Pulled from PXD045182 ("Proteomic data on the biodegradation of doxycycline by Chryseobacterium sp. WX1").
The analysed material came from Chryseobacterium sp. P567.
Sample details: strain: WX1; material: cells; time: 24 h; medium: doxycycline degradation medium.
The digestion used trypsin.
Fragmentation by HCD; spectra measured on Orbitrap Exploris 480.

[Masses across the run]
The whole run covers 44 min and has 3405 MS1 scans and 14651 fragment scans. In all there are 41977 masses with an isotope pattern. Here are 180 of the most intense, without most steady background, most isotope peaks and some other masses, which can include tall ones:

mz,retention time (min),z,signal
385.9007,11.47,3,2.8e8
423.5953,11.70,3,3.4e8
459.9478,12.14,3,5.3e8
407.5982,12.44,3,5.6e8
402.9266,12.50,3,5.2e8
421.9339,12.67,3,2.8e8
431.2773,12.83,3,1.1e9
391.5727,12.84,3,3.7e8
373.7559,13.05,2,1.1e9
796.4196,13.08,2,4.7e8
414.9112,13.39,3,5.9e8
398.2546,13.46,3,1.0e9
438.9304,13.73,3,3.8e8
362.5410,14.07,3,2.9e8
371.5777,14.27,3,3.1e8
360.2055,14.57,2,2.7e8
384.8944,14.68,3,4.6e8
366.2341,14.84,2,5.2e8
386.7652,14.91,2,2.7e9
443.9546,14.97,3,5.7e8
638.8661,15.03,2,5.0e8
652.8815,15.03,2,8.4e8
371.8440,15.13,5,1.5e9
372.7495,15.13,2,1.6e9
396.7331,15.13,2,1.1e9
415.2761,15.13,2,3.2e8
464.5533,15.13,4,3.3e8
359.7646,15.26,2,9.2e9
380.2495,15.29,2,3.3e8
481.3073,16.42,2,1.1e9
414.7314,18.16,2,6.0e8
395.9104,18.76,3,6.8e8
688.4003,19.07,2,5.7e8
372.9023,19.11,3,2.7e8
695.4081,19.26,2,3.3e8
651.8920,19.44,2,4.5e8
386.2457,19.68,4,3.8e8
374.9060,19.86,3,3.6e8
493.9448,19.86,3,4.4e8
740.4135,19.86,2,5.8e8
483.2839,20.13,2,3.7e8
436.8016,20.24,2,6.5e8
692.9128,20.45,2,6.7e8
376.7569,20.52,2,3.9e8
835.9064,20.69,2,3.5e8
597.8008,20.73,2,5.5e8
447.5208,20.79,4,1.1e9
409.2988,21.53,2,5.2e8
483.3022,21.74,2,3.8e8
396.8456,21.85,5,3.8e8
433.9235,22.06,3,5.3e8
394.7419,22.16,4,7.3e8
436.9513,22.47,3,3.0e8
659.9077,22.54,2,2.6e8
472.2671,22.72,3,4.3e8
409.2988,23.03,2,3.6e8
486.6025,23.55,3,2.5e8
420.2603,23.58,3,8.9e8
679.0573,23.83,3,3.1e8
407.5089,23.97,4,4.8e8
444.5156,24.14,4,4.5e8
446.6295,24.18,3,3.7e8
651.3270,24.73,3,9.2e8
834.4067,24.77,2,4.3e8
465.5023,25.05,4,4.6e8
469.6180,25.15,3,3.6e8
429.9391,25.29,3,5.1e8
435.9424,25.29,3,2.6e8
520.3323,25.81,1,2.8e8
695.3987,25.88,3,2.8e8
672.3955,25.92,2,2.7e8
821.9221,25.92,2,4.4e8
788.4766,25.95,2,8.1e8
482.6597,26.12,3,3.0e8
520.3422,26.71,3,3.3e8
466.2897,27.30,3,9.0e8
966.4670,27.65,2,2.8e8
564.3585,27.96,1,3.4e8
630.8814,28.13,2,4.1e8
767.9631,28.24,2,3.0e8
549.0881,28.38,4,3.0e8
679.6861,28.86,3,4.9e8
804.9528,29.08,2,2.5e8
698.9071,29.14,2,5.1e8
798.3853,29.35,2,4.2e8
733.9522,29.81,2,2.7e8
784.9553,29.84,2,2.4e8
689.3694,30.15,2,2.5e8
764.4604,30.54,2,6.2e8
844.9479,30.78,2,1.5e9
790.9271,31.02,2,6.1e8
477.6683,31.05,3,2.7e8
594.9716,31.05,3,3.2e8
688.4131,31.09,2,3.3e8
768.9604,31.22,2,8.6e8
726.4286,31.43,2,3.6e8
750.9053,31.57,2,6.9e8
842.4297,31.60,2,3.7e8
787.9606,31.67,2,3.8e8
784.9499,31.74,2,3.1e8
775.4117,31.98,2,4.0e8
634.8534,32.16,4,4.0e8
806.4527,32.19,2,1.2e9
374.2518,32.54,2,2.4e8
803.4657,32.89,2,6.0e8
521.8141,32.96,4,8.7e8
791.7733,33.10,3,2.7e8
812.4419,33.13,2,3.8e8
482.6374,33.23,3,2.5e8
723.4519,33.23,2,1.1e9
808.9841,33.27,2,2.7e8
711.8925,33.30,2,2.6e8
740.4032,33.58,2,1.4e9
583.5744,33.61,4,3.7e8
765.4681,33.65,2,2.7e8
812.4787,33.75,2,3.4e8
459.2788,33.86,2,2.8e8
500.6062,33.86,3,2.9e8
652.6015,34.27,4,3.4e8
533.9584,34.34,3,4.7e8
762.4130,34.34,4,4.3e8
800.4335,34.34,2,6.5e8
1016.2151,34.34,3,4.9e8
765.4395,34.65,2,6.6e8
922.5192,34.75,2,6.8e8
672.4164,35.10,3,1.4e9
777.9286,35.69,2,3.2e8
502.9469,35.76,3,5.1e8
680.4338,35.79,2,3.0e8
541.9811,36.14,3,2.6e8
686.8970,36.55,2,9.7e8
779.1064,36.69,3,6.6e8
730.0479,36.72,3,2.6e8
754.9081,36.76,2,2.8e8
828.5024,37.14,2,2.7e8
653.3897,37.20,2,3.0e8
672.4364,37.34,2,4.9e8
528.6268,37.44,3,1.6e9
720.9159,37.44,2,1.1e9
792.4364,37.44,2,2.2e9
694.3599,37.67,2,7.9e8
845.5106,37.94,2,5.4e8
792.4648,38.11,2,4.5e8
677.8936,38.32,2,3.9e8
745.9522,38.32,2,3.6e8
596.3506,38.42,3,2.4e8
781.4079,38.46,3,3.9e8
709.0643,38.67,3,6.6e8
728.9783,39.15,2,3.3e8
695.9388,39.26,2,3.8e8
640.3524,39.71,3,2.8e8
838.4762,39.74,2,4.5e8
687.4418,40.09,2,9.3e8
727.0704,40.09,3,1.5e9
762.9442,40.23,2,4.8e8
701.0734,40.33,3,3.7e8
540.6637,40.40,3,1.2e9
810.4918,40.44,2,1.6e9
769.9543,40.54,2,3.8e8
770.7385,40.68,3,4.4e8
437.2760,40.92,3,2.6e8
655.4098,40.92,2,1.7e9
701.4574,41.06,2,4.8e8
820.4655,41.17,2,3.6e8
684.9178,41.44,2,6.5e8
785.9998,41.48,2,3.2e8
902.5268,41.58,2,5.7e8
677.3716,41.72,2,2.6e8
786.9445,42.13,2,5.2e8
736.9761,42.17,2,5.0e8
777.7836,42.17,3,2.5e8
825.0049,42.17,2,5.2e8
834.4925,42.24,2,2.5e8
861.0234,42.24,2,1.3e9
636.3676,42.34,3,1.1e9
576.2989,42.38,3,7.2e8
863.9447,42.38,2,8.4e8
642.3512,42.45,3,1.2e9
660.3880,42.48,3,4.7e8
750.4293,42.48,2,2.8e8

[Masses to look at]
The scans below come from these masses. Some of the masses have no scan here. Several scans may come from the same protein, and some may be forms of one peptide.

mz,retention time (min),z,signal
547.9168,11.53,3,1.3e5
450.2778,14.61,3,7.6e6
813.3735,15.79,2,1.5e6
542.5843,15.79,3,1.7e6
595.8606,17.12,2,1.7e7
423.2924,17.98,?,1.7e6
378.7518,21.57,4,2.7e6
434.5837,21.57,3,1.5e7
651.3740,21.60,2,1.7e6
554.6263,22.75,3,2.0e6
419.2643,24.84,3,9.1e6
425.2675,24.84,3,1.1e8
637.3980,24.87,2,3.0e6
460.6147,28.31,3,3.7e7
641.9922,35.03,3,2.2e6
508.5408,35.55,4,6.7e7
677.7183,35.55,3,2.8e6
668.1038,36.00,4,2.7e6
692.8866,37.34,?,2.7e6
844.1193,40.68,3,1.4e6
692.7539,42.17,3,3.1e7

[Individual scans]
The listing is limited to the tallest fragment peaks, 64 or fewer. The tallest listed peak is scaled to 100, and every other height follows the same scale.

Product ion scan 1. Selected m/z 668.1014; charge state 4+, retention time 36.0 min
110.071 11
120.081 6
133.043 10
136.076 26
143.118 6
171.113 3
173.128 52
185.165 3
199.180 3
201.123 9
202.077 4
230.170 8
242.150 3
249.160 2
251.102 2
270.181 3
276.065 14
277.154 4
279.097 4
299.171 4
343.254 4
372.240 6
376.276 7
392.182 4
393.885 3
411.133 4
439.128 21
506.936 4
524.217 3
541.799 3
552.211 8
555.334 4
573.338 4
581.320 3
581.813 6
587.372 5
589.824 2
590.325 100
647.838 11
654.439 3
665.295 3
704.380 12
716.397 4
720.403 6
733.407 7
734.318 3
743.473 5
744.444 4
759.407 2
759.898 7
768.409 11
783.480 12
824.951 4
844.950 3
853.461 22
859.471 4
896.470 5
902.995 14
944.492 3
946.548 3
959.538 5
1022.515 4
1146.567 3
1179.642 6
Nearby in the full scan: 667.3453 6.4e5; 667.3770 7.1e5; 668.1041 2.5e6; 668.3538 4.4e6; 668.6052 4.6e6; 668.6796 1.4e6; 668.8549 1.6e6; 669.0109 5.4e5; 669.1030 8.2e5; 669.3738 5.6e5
Fragment annotation: y(1) at 376.276 | y(3) at 587.372 | y(4) at 743.473 | y(4)++ at 372.240 | y(7)++ at 541.799 | y(8) at 1179.642 | y(8)++ at 590.325 | y(8)+++ at 393.885 | y(9)++ at 647.838 | y(10)++ at 704.380 | y(11)++ at 768.409 | y(12)++ at 824.951 | y(13)++ at 853.461 | y(14)++ at 902.995 | y(15)++ at 959.538 | b(2) at 201.123 | y(8)-H2O++ at 581.320 | y(8)-NH3++ at 581.813 | y(11)-H2O++ at 759.407 | y(11)-NH3++ at 759.898 | y(13)-NH3++ at 844.950 | b(6)-H2O at 734.318 | a(2) at 173.128 | int. GL-CO at 143.118 | int. GL at 171.113 | int. LQ at 242.150 | int. YL-CO at 249.160 | int. DY-CO at 251.102 | int. IVG at 270.181 | int. C[Carbamidomethyl]D at 276.065 | int. YL at 277.154 | int. DY at 279.097 | int. GLQ at 299.171 | int. DYL at 392.182 | int. C[Carbamidomethyl]DY at 439.128 | int. C[Carbamidomethyl]DYL at 552.211 | imm(H) at 110.071 | imm(C(cam)) at 133.043 | imm(Y) at 136.076 | whole tag at 230.170
Best candidate: TVC[Carbamidomethyl]DYLIVGLQIDPSHDRPNK[TMT6plex]
Conf.: 0.99
Source protein: Glycerol-3-phosphate cytidylyltransferase (EG352_00290, A0A1Z3VYK0, Chryseobacterium indologenes)

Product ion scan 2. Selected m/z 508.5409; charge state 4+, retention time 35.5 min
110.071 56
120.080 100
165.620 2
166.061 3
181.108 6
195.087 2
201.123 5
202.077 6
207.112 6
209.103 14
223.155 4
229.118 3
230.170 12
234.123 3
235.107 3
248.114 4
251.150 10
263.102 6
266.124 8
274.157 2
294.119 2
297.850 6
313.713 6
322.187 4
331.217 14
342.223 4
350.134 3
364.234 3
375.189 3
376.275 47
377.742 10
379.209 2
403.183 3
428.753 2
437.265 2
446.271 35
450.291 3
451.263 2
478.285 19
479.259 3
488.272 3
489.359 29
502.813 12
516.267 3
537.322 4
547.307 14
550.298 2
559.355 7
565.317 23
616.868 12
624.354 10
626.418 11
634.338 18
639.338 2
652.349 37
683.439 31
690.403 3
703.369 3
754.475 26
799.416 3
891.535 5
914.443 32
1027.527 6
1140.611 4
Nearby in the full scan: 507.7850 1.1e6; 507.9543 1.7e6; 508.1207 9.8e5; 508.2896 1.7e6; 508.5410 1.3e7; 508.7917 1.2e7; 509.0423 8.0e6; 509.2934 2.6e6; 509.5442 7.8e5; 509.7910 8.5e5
Fragment annotation: y(1) at 376.275 | y(2) at 489.359 | y(3) at 626.418 | y(3)++ at 313.713 | y(4) at 683.439 | y(4)++ at 342.223 | y(5) at 754.475 | y(5)++ at 377.742 | y(6) at 891.535 | y(6)++ at 446.271 | y(6)+++ at 297.850 | y(7)++ at 502.813 | y(8)++ at 559.355 | y(9)++ at 616.868 | y(10)++ at 690.403 | b(1) at 331.217 | b(2) at 478.285 | b(3) at 565.317 | b(4) at 652.349 | b(5) at 799.416 | b(6) at 914.443 | b(7) at 1027.527 | b(8) at 1140.611 | b(9)++ at 639.338 | b(11)++ at 703.369 | b(3)-H2O at 547.307 | b(4)-H2O at 634.338 | a(2) at 450.291 | a(3) at 537.322 | a(4) at 624.354 | int. HA-CO at 181.108 | int. GH at 195.087 | int. DL-CO at 201.123 | int. FS-CO at 207.112 | int. HA at 209.103 | int. LH-CO at 223.155 | int. DL at 229.118 | int. FS at 235.107 | int. LH at 251.150 | int. FD at 263.102 | int. HAG at 266.124 | int. LHA at 322.187 | int. SFD at 350.134 | int. LLH at 364.234 | int. LHAG at 379.209 | int. HAGH at 403.183 | int. DLLH at 479.259 | imm(H) at 110.071 | imm(F) at 120.080 | whole tag at 230.170
Best candidate: [TMT6plex]-TFSSFDLLHAGHIK[TMT6plex]
Conf.: 0.99
Source protein: Glycerol-3-phosphate cytidylyltransferase (EG352_00290, A0A1Z3VYK0, Chryseobacterium indologenes)

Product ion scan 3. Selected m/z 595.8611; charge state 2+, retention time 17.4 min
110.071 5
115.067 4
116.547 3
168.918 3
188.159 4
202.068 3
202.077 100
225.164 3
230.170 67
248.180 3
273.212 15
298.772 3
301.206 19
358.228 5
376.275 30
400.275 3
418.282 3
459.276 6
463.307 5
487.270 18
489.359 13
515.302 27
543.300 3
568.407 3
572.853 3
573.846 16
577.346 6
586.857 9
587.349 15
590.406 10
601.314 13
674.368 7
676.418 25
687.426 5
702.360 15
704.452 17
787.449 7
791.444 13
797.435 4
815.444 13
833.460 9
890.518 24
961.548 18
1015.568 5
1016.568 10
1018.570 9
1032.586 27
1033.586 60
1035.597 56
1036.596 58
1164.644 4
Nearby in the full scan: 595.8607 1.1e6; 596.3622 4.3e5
Fragment annotation: y(1) at 376.275 | y(2) at 489.359 | y(3) at 590.406 | y(4) at 704.452 | y(6) at 890.518 | b(1) at 301.206 | b(2) at 358.228 | b(3) at 487.270 | b(4) at 601.314 | b(5) at 702.360 | b(6) at 815.444 | y(4)-NH3 at 687.426 | b(6)-H2O at 797.435 | a(1) at 273.212 | a(3) at 459.276 | a(5) at 674.368 | a(6) at 787.449 | parent-H2O++ at 586.857 | parent-NH3++ at 587.349 | whole tag at 230.170
Best candidate: [TMT6plex]-AGENTLK[TMT6plex]
Conf.: 0.99
Source protein: 3-phosphoglycerate dehydrogenase (EU348_21270, A0A411DT63, Chryseobacterium indologenes)

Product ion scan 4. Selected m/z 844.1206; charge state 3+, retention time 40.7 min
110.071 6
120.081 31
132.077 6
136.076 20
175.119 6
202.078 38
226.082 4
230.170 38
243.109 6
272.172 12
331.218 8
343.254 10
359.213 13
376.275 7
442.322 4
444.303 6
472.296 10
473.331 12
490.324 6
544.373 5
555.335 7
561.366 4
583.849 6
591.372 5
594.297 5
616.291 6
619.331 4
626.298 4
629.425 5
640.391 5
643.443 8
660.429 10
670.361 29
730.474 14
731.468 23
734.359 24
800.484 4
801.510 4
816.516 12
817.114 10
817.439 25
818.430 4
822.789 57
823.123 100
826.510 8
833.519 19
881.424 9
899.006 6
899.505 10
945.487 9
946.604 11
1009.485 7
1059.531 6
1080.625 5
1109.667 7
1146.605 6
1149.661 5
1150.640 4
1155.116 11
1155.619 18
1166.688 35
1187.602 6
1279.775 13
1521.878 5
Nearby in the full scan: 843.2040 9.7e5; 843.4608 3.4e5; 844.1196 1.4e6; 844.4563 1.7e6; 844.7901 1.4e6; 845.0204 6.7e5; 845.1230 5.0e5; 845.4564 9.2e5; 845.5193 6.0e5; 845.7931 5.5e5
Fragment annotation: y(1) at 175.119 | y(2) at 272.172 | y(3) at 629.425 | y(5) at 833.519 | y(6) at 946.604 | y(7) at 1109.667 | y(7)++ at 555.335 | y(8) at 1166.688 | y(8)++ at 583.849 | y(9) at 1279.775 | y(9)++ at 640.391 | y(11) at 1521.878 | y(13)++ at 899.006 | b(1) at 359.213 | b(2) at 472.296 | b(3) at 619.331 | b(4) at 734.359 | b(5) at 881.424 | b(6) at 1009.485 | y(8)-NH3 at 1149.661 | b(4)-CH4SO at 670.361 | b(6)-CH4SO at 945.487 | b(7)-CH4SO at 1059.531 | a(1) at 331.218 | a(2) at 444.303 | parent-CH4SO+++ at 822.789 | imm(F) at 120.081 | imm(Y) at 136.076 | whole tag at 230.170 | parent-CH4SO+++ 13C at 823.123 | y(13)++ 13C at 899.505
Best candidate: [TMT6plex]-ELM[Oxidation]DFQNQLGYLGFK[TMT6plex]PR
Conf.: 0.99
Source protein: SusC/RagA family TonB-linked outer membrane protein (EU348_04210, A0A411DJ50, Chryseobacterium indologenes)

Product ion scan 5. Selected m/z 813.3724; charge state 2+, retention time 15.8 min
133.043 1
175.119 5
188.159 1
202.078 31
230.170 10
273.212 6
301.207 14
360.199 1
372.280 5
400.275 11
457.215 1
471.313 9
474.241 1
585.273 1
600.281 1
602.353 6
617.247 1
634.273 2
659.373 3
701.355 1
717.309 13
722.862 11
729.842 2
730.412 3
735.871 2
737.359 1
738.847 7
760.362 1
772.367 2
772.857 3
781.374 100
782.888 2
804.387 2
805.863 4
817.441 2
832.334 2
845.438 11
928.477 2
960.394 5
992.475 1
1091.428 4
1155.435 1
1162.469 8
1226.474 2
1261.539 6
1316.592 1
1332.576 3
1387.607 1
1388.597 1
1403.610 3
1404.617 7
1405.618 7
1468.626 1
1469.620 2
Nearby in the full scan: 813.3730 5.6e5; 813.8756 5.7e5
Fragment annotation: y(1) at 175.119 | y(3) at 360.199 | y(4) at 474.241 | y(5) at 634.273 | y(10) at 1155.435 | y(11) at 1226.474 | b(1) at 301.207 | b(2) at 400.275 | b(3) at 471.313 | b(4) at 602.353 | b(5) at 659.373 | b(6) at 730.412 | b(7) at 845.438 | b(8) at 992.475 | y(4)-NH3 at 457.215 | y(5)-NH3 at 617.247 | y(6)-CH4SO at 717.309 | y(7)-CH4SO at 832.334 | y(9)-CH4SO at 960.394 | y(10)-CH4SO at 1091.428 | y(11)-CH4SO at 1162.469 | y(12)-CH4SO at 1261.539 | b(8)-CH4SO at 928.477 | b(11)-CH4SO at 1316.592 | a(1) at 273.212 | a(2) at 372.280 | a(7) at 817.441 | parent-CH4SO++ at 781.374 | imm(C(cam)) at 133.043 | whole tag at 230.170
Best candidate: [TMT6plex]-AVAMGADM[Oxidation]C[Carbamidomethyl]NNAR
Conf.: 0.99
Source protein: a variant or close relative of FMN-binding glutamate synthase family protein (EU348_14945, A0A411DQ19, Chryseobacterium indologenes)

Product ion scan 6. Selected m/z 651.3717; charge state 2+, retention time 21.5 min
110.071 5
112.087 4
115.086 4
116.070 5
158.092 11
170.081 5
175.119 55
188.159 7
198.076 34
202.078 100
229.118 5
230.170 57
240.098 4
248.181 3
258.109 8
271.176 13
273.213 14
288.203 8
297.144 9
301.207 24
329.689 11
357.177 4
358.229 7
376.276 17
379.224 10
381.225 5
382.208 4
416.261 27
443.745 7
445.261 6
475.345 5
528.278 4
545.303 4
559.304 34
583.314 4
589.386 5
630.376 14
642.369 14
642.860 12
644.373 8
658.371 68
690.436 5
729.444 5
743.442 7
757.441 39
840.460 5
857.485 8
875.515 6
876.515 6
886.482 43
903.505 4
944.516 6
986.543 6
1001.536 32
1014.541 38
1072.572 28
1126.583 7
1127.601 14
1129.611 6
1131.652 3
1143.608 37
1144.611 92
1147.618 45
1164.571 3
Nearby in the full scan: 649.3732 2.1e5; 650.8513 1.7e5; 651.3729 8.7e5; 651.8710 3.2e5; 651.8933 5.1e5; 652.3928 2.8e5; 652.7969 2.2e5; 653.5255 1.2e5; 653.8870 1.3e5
Fragment annotation: y(1) at 175.119 | y(2) at 288.203 | y(3) at 416.261 | y(4) at 545.303 | y(5) at 644.373 | y(6) at 743.442 | y(7) at 857.485 | y(8) at 944.516 | y(9) at 1001.536 | b(1) at 301.207 | b(2) at 358.229 | b(3) at 445.261 | b(4) at 559.304 | b(5) at 658.371 | b(6) at 757.441 | b(7) at 886.482 | b(8) at 1014.541 | y(1)-NH3 at 158.092 | y(2)-NH3 at 271.176 | y(4)-NH3 at 528.278 | y(7)-NH3 at 840.460 | a(1) at 273.213 | a(5) at 630.376 | a(6) at 729.444 | a(8) at 986.543 | parent-H2O++ at 642.369 | parent-NH3++ at 642.860 | int. VE at 229.118 | int. EQ-H2O at 240.098 | int. EQ at 258.109 | int. VEQ at 357.177 | imm(R-NH3) at 112.087 | whole tag at 230.170
Best candidate: [TMT6plex]-AGSNVVEQIR
Conf.: 0.99
Source protein: SusC/RagA family TonB-linked outer membrane protein (EU348_04210, A0A411DJ50, Chryseobacterium indologenes)

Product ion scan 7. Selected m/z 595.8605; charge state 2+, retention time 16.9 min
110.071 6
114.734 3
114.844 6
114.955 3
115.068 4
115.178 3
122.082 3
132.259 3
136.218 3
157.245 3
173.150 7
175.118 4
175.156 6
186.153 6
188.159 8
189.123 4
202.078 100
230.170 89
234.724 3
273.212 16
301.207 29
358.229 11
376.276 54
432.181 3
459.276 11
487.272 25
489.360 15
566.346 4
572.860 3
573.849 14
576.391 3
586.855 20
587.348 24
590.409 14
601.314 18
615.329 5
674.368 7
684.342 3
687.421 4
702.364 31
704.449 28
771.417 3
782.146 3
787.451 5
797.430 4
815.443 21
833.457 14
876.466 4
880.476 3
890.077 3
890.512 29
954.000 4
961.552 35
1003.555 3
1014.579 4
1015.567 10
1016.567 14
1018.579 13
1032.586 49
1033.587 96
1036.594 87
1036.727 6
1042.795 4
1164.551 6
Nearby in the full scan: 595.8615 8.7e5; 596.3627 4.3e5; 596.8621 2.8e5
Same precursor as scan 3. The peaks in common include scan 3's b(4), b(5), b(6), y(1), y(2), y(3), y(4) and y(6).
Fragment annotation: y(1) at 376.276 | y(2) at 489.360 | y(3) at 590.409 | y(4) at 704.449 | y(6) at 890.512 | b(1) at 301.207 | b(2) at 358.229 | b(3) at 487.272 | b(4) at 601.314 | b(5) at 702.364 | b(6) at 815.443 | y(4)-NH3 at 687.421 | b(6)-H2O at 797.430 | a(1) at 273.212 | a(3) at 459.276 | a(5) at 674.368 | a(6) at 787.451 | parent-H2O++ at 586.855 | parent-NH3++ at 587.348 | whole tag at 230.170
Best candidate: [TMT6plex]-AGENTLK[TMT6plex]
Conf.: 0.99
Source protein: 3-phosphoglycerate dehydrogenase (EU348_21270, A0A411DT63, Chryseobacterium indologenes)

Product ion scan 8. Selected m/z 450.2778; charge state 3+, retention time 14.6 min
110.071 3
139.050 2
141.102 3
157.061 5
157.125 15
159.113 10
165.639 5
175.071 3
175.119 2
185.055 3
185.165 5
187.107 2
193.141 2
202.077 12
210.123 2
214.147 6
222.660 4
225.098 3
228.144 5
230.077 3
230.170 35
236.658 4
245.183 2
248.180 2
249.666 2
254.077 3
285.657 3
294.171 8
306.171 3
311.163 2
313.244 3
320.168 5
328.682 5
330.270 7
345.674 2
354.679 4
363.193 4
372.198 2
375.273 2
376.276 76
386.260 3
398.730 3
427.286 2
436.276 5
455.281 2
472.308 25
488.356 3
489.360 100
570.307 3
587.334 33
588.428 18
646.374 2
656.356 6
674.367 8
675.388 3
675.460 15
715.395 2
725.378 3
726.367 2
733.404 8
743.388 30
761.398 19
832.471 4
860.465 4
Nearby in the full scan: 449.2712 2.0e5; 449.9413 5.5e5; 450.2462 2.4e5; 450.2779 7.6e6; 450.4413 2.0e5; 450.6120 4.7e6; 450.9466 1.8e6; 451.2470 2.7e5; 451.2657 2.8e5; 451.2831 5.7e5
Fragment annotation: y(1) at 376.276 | y(2) at 489.360 | y(2)++ at 245.183 | y(3) at 588.428 | y(4) at 675.460 | b(4) at 674.367 | b(5) at 761.398 | b(6) at 860.465 | b(2)-H2O at 427.286 | b(2)-H2O++ at 214.147 | b(4)-H2O at 656.356 | b(4)-H2O++ at 328.682 | b(5)-H2O at 743.388 | b(5)-H2O++ at 372.198 | a(4) at 646.374 | a(5) at 733.404 | a(6) at 832.471 | int. SV-CO at 159.113 | int. SV at 187.107 | int. ND at 230.077 | int. K[TMT6plex]N at 472.308 | int. K[TMT6plex]ND at 587.334 | whole tag at 230.170
Best candidate: SK[TMT6plex]NDSVLK[TMT6plex]
Conf.: 0.95
Source protein: SusC/RagA family TonB-linked outer membrane protein (EU348_04210, A0A411DJ50, Chryseobacterium indologenes)

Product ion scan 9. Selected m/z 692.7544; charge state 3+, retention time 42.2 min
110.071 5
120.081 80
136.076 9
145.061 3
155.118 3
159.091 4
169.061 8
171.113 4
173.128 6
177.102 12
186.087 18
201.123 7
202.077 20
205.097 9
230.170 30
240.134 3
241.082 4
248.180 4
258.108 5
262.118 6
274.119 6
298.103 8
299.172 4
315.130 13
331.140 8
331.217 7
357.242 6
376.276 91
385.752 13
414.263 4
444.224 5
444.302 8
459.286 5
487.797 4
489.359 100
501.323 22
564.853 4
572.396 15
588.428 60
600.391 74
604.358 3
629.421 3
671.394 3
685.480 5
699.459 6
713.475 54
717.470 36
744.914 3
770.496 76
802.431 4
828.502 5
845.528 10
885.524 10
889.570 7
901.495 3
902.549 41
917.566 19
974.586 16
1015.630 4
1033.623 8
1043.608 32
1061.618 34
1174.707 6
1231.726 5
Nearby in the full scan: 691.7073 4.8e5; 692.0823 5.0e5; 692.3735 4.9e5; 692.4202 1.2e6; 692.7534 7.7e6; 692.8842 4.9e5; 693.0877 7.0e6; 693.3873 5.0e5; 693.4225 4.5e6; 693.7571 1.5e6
Fragment annotation: none made
Best candidate: none found

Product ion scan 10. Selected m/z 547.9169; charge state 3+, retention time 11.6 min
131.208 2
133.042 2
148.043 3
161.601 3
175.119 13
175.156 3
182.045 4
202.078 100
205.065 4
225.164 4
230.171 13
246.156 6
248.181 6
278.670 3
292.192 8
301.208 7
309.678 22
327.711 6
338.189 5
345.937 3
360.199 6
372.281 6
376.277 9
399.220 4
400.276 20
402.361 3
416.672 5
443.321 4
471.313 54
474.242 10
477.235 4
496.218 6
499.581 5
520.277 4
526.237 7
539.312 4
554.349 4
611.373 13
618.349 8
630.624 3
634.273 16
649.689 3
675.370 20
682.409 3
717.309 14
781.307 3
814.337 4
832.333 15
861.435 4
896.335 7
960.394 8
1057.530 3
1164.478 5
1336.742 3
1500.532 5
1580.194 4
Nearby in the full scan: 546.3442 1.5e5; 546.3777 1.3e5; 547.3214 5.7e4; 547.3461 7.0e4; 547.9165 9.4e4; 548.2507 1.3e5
Against scan 5, the neutral mass is about 16.00 Da heavier. Recurring here: that scan's b(1), b(2), b(3), y(1), y(3), y(4) and y(5). Shifted by that mass: scan 5's b(4) to 618.349, b(5) to 675.370, b(7) to 861.435.
Fragment annotation: y(1) at 175.119 | y(2) at 246.156 | y(3) at 360.199 | y(4) at 474.242 | y(5) at 634.273 | y(6) at 781.307 | y(7) at 896.335 | b(1) at 301.208 | b(2) at 400.276 | b(3) at 471.313 | b(4) at 618.349 | b(5) at 675.370 | b(7) at 861.435 | y(6)-CH4SO at 717.309 | y(7)-CH4SO at 832.333 | y(9)-CH4SO at 960.394 | b(4)-CH4SO at 554.349 | b(5)-CH4SO at 611.373 | b(6)-CH4SO at 682.409 | a(2) at 372.281 | a(3) at 443.321 | imm(C(cam)) at 133.042 | whole tag at 230.171
Best candidate: [TMT6plex]-AVAM[Oxidation]GADM[Oxidation]C[Carbamidomethyl]NNAR
Conf.: 0.99
Source protein: a variant or close relative of FMN-binding glutamate synthase family protein (EU348_14945, A0A411DQ19, Chryseobacterium indologenes)

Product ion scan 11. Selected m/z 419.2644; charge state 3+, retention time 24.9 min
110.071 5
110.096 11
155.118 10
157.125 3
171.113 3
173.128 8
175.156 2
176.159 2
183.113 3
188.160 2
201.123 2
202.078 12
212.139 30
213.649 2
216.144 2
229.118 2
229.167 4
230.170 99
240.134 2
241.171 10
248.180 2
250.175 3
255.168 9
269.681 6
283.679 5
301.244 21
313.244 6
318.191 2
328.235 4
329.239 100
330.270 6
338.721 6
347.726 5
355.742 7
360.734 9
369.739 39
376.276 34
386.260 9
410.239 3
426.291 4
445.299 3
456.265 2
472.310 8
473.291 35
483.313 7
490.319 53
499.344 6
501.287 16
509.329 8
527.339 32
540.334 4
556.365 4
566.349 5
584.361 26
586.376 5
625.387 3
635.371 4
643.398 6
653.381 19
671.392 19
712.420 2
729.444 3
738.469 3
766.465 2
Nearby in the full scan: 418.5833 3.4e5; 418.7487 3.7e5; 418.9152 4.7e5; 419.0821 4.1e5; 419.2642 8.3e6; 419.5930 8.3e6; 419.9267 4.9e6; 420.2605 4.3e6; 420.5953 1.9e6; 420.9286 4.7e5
Fragment annotation: none made
Best candidate: not identified

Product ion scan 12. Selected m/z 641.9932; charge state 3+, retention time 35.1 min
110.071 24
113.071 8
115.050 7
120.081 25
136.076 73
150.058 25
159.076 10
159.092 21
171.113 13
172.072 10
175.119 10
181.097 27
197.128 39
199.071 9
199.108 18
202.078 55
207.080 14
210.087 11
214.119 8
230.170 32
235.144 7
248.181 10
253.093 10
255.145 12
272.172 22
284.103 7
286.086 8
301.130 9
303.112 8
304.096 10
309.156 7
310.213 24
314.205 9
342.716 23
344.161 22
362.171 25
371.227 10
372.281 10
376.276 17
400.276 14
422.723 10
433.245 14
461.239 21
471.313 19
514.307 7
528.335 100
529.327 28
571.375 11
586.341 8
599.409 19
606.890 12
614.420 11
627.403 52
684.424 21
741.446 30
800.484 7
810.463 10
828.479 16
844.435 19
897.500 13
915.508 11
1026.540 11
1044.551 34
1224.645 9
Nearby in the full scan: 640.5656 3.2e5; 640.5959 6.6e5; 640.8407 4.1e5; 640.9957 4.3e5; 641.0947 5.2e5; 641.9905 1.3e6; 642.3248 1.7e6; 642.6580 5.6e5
Fragment annotation: y(1) at 150.058 | y(2) at 207.080 | b(2) at 400.276 | b(3) at 471.313 | b(4) at 528.335 | b(5) at 627.403 | b(6) at 684.424 | b(7) at 741.446 | b(8) at 828.479 | b(9) at 915.508 | b(10) at 1044.551 | y(3)-H2O at 303.112 | y(3)-NH3 at 304.096 | b(8)-H2O at 810.463 | b(9)-H2O at 897.500 | b(10)-H2O at 1026.540 | b(12)-H2O at 1224.645 | a(2) at 372.281 | a(5) at 599.409 | a(8) at 800.484 | int. GVG at 214.119 | int. PTY-H2O at 344.161 | int. PTY at 362.171 | int. PTYV at 461.239 | imm(Y) at 136.076 | whole tag at 230.170
Best candidate: [TMT6plex]-GIAGVGGSSEPTYVVNGM
Conf.: 0.99
Source protein: SusC/RagA family TonB-linked outer membrane protein (EU348_04210, A0A411DJ50, Chryseobacterium indologenes)

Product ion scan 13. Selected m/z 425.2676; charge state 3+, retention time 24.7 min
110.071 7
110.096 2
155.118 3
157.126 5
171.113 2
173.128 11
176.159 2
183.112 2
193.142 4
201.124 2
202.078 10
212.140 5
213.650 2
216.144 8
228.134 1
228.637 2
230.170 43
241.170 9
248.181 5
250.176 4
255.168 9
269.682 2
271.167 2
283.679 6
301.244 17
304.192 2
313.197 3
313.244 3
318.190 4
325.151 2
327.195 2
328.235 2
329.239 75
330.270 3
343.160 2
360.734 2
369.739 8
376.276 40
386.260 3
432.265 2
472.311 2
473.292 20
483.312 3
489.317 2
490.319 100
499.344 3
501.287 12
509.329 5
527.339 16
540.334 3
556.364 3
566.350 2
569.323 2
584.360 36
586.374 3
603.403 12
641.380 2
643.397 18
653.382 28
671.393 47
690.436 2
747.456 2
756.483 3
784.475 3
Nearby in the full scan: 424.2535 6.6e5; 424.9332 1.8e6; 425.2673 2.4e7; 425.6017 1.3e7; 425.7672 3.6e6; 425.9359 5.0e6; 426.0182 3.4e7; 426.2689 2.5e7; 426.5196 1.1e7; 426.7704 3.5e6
Fragment annotation: y(1) at 376.276 | y(2) at 490.319 | y(3) at 603.403 | y(4) at 690.436 | y(5) at 747.456 | b(1) at 329.239 | b(3) at 527.339 | b(4) at 584.360 | b(5) at 671.393 | b(6) at 784.475 | y(2)-H2O at 472.311 | y(2)-NH3 at 473.292 | y(3)-NH3 at 586.374 | b(3)-H2O at 509.329 | b(4)-H2O at 566.350 | b(5)-H2O at 653.382 | a(1) at 301.244 | a(3) at 499.344 | a(4) at 556.364 | a(5) at 643.397 | a(6) at 756.483 | int. SL-CO at 173.128 | int. SL-H2O at 183.112 | int. SL at 201.124 | int. LN at 228.134 | int. PTGS at 343.160 | whole tag at 230.170
Best candidate: [TMT6plex]-VPTGSLNK[TMT6plex]
Conf.: 0.99
Source protein: SusC/RagA family TonB-linked outer membrane protein (EU348_04210, A0A411DJ50, Chryseobacterium indologenes)

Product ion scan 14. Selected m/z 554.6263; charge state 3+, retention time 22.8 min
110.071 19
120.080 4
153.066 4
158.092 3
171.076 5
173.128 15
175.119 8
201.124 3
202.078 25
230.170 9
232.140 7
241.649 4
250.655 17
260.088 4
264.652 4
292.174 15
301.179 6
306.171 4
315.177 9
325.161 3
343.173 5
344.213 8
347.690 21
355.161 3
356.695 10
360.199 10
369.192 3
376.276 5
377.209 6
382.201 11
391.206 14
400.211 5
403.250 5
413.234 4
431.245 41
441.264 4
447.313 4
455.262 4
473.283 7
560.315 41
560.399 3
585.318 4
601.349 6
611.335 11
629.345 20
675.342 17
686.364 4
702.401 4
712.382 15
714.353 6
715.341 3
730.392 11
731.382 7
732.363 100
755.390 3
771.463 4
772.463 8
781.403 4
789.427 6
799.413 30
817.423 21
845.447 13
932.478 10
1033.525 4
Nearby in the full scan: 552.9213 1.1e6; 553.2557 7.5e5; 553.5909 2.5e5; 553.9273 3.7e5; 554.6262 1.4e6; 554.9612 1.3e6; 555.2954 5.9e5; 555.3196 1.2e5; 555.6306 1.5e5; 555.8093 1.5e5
Fragment annotation: y(1) at 175.119 | y(2) at 232.140 | y(3) at 360.199 | y(4) at 473.283 | y(5) at 560.315 | y(6) at 675.342 | y(7) at 732.363 | y(8) at 845.447 | y(9) at 932.478 | y(10) at 1033.525 | b(1) at 344.213 | b(2) at 431.245 | b(4) at 629.345 | b(5) at 730.392 | b(6) at 817.423 | y(1)-NH3 at 158.092 | y(3)-NH3 at 343.173 | y(7)-H2O at 714.353 | y(7)-NH3 at 715.341 | b(2)-H2O at 413.234 | b(4)-H2O at 611.335 | b(5)-H2O at 712.382 | b(6)-H2O at 799.413 | a(2) at 403.250 | a(4) at 601.349 | a(5) at 702.401 | a(6) at 789.427 | int. SI-CO at 173.128 | int. SI at 201.124 | int. GN[Deamidated]S at 260.088 | whole tag at 230.170
Best candidate: [TMT6plex]-NSPTTSIGN[Deamidated]SLQGR
Conf.: 0.99
Source protein: SusC/RagA family TonB-linked outer membrane protein (EU348_04210, A0A411DJ50, Chryseobacterium indologenes)

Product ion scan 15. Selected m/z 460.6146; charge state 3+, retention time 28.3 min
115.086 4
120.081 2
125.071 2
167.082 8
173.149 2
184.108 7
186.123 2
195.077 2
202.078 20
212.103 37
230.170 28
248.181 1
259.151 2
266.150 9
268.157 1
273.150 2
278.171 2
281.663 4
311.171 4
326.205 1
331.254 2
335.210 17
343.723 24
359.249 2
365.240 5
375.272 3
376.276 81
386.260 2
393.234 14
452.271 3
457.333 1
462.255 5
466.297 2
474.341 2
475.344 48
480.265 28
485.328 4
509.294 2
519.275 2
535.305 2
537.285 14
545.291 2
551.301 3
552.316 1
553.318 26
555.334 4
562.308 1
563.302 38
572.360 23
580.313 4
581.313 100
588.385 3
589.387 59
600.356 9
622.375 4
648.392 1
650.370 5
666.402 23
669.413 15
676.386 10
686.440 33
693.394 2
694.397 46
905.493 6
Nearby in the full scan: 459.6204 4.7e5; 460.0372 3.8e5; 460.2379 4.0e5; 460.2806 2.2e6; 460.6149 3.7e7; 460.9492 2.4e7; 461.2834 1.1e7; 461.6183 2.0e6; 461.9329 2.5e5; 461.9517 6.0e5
Fragment annotation: y(1) at 376.276 | y(2) at 475.344 | y(3) at 589.387 | y(4) at 686.440 | y(4)++ at 343.723 | b(1) at 393.234 | b(2) at 480.265 | b(3) at 581.313 | b(4) at 694.397 | b(6) at 905.493 | y(1)-NH3 at 359.249 | y(2)-H2O at 457.333 | y(3)-NH3 at 572.360 | y(4)-NH3 at 669.413 | y(4)-NH3++ at 335.210 | b(2)-H2O at 462.255 | b(3)-H2O at 563.302 | b(4)-H2O at 676.386 | a(1) at 365.240 | a(2) at 452.271 | a(3) at 553.318 | a(4) at 666.402 | int. PN-CO at 184.108 | int. PN at 212.103 | int. PNV at 311.171 | whole tag at 230.170
Best candidate: [TMT6plex]-YSTLPNVK[TMT6plex]
Conf.: 0.99
Source protein: FMN-binding glutamate synthase family protein (EU348_14945, A0A411DQ19, Chryseobacterium indologenes)

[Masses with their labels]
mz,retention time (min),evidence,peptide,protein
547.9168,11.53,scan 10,[TMT6plex]-AVAM[Oxidation]GADM[Oxidation]C[Carbamidomethyl]NNAR,a variant or close relative of FMN-binding glutamate synthase family protein (A0A411DQ19)
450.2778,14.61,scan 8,SK[TMT6plex]NDSVLK[TMT6plex],SusC/RagA family TonB-linked outer membrane protein (A0A411DJ50)
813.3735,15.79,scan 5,[TMT6plex]-AVAMGADM[Oxidation]C[Carbamidomethyl]NNAR,a variant or close relative of FMN-binding glutamate synthase family protein (A0A411DQ19)
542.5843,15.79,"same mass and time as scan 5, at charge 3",[TMT6plex]-AVAMGADM[Oxidation]C[Carbamidomethyl]NNAR,a variant or close relative of FMN-binding glutamate synthase family protein (A0A411DQ19)
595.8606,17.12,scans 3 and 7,[TMT6plex]-AGENTLK[TMT6plex],3-phosphoglycerate dehydrogenase (A0A411DT63)
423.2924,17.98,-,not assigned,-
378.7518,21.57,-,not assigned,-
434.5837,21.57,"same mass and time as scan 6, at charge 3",[TMT6plex]-AGSNVVEQIR,SusC/RagA family TonB-linked outer membrane protein (A0A411DJ50)
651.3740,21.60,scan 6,[TMT6plex]-AGSNVVEQIR,SusC/RagA family TonB-linked outer membrane protein (A0A411DJ50)
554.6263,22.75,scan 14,[TMT6plex]-NSPTTSIGN[Deamidated]SLQGR,SusC/RagA family TonB-linked outer membrane protein (A0A411DJ50)
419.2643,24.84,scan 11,not assigned,-
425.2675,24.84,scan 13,[TMT6plex]-VPTGSLNK[TMT6plex],SusC/RagA family TonB-linked outer membrane protein (A0A411DJ50)
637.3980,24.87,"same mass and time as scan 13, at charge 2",[TMT6plex]-VPTGSLNK[TMT6plex],SusC/RagA family TonB-linked outer membrane protein (A0A411DJ50)
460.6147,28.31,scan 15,[TMT6plex]-YSTLPNVK[TMT6plex],FMN-binding glutamate synthase family protein (A0A411DQ19)
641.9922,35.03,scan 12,[TMT6plex]-GIAGVGGSSEPTYVVNGM,SusC/RagA family TonB-linked outer membrane protein (A0A411DJ50)
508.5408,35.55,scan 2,[TMT6plex]-TFSSFDLLHAGHIK[TMT6plex],Glycerol-3-phosphate cytidylyltransferase (A0A1Z3VYK0)
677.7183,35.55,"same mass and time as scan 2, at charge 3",[TMT6plex]-TFSSFDLLHAGHIK[TMT6plex],Glycerol-3-phosphate cytidylyltransferase (A0A1Z3VYK0)
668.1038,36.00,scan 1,TVC[Carbamidomethyl]DYLIVGLQIDPSHDRPNK[TMT6plex],Glycerol-3-phosphate cytidylyltransferase (A0A1Z3VYK0)
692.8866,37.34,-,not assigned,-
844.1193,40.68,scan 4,[TMT6plex]-ELM[Oxidation]DFQNQLGYLGFK[TMT6plex]PR,SusC/RagA family TonB-linked outer membrane protein (A0A411DJ50)
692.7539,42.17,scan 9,not assigned,-

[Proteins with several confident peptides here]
- Scans 1 and 2: 2 peptides of Glycerol-3-phosphate cytidylyltransferase (EG352_00290, A0A1Z3VYK0, Chryseobacterium indologenes). These scans cover residues 9-22 and 29-49 of its 150 residues.
- Scans 4, 6, 8, 12, 13 and 14: 6 peptides of SusC/RagA family TonB-linked outer membrane protein (EU348_04210, A0A411DJ50, Chryseobacterium indologenes). These scans cover residues 25-32, 67-80, 103-120, 197-213, 341-350 and 407-414 of its 931 residues.
- Scans 5, 10 and 15: 2 peptides of FMN-binding glutamate synthase family protein (EU348_14945, A0A411DQ19, Chryseobacterium indologenes) or of its close relatives.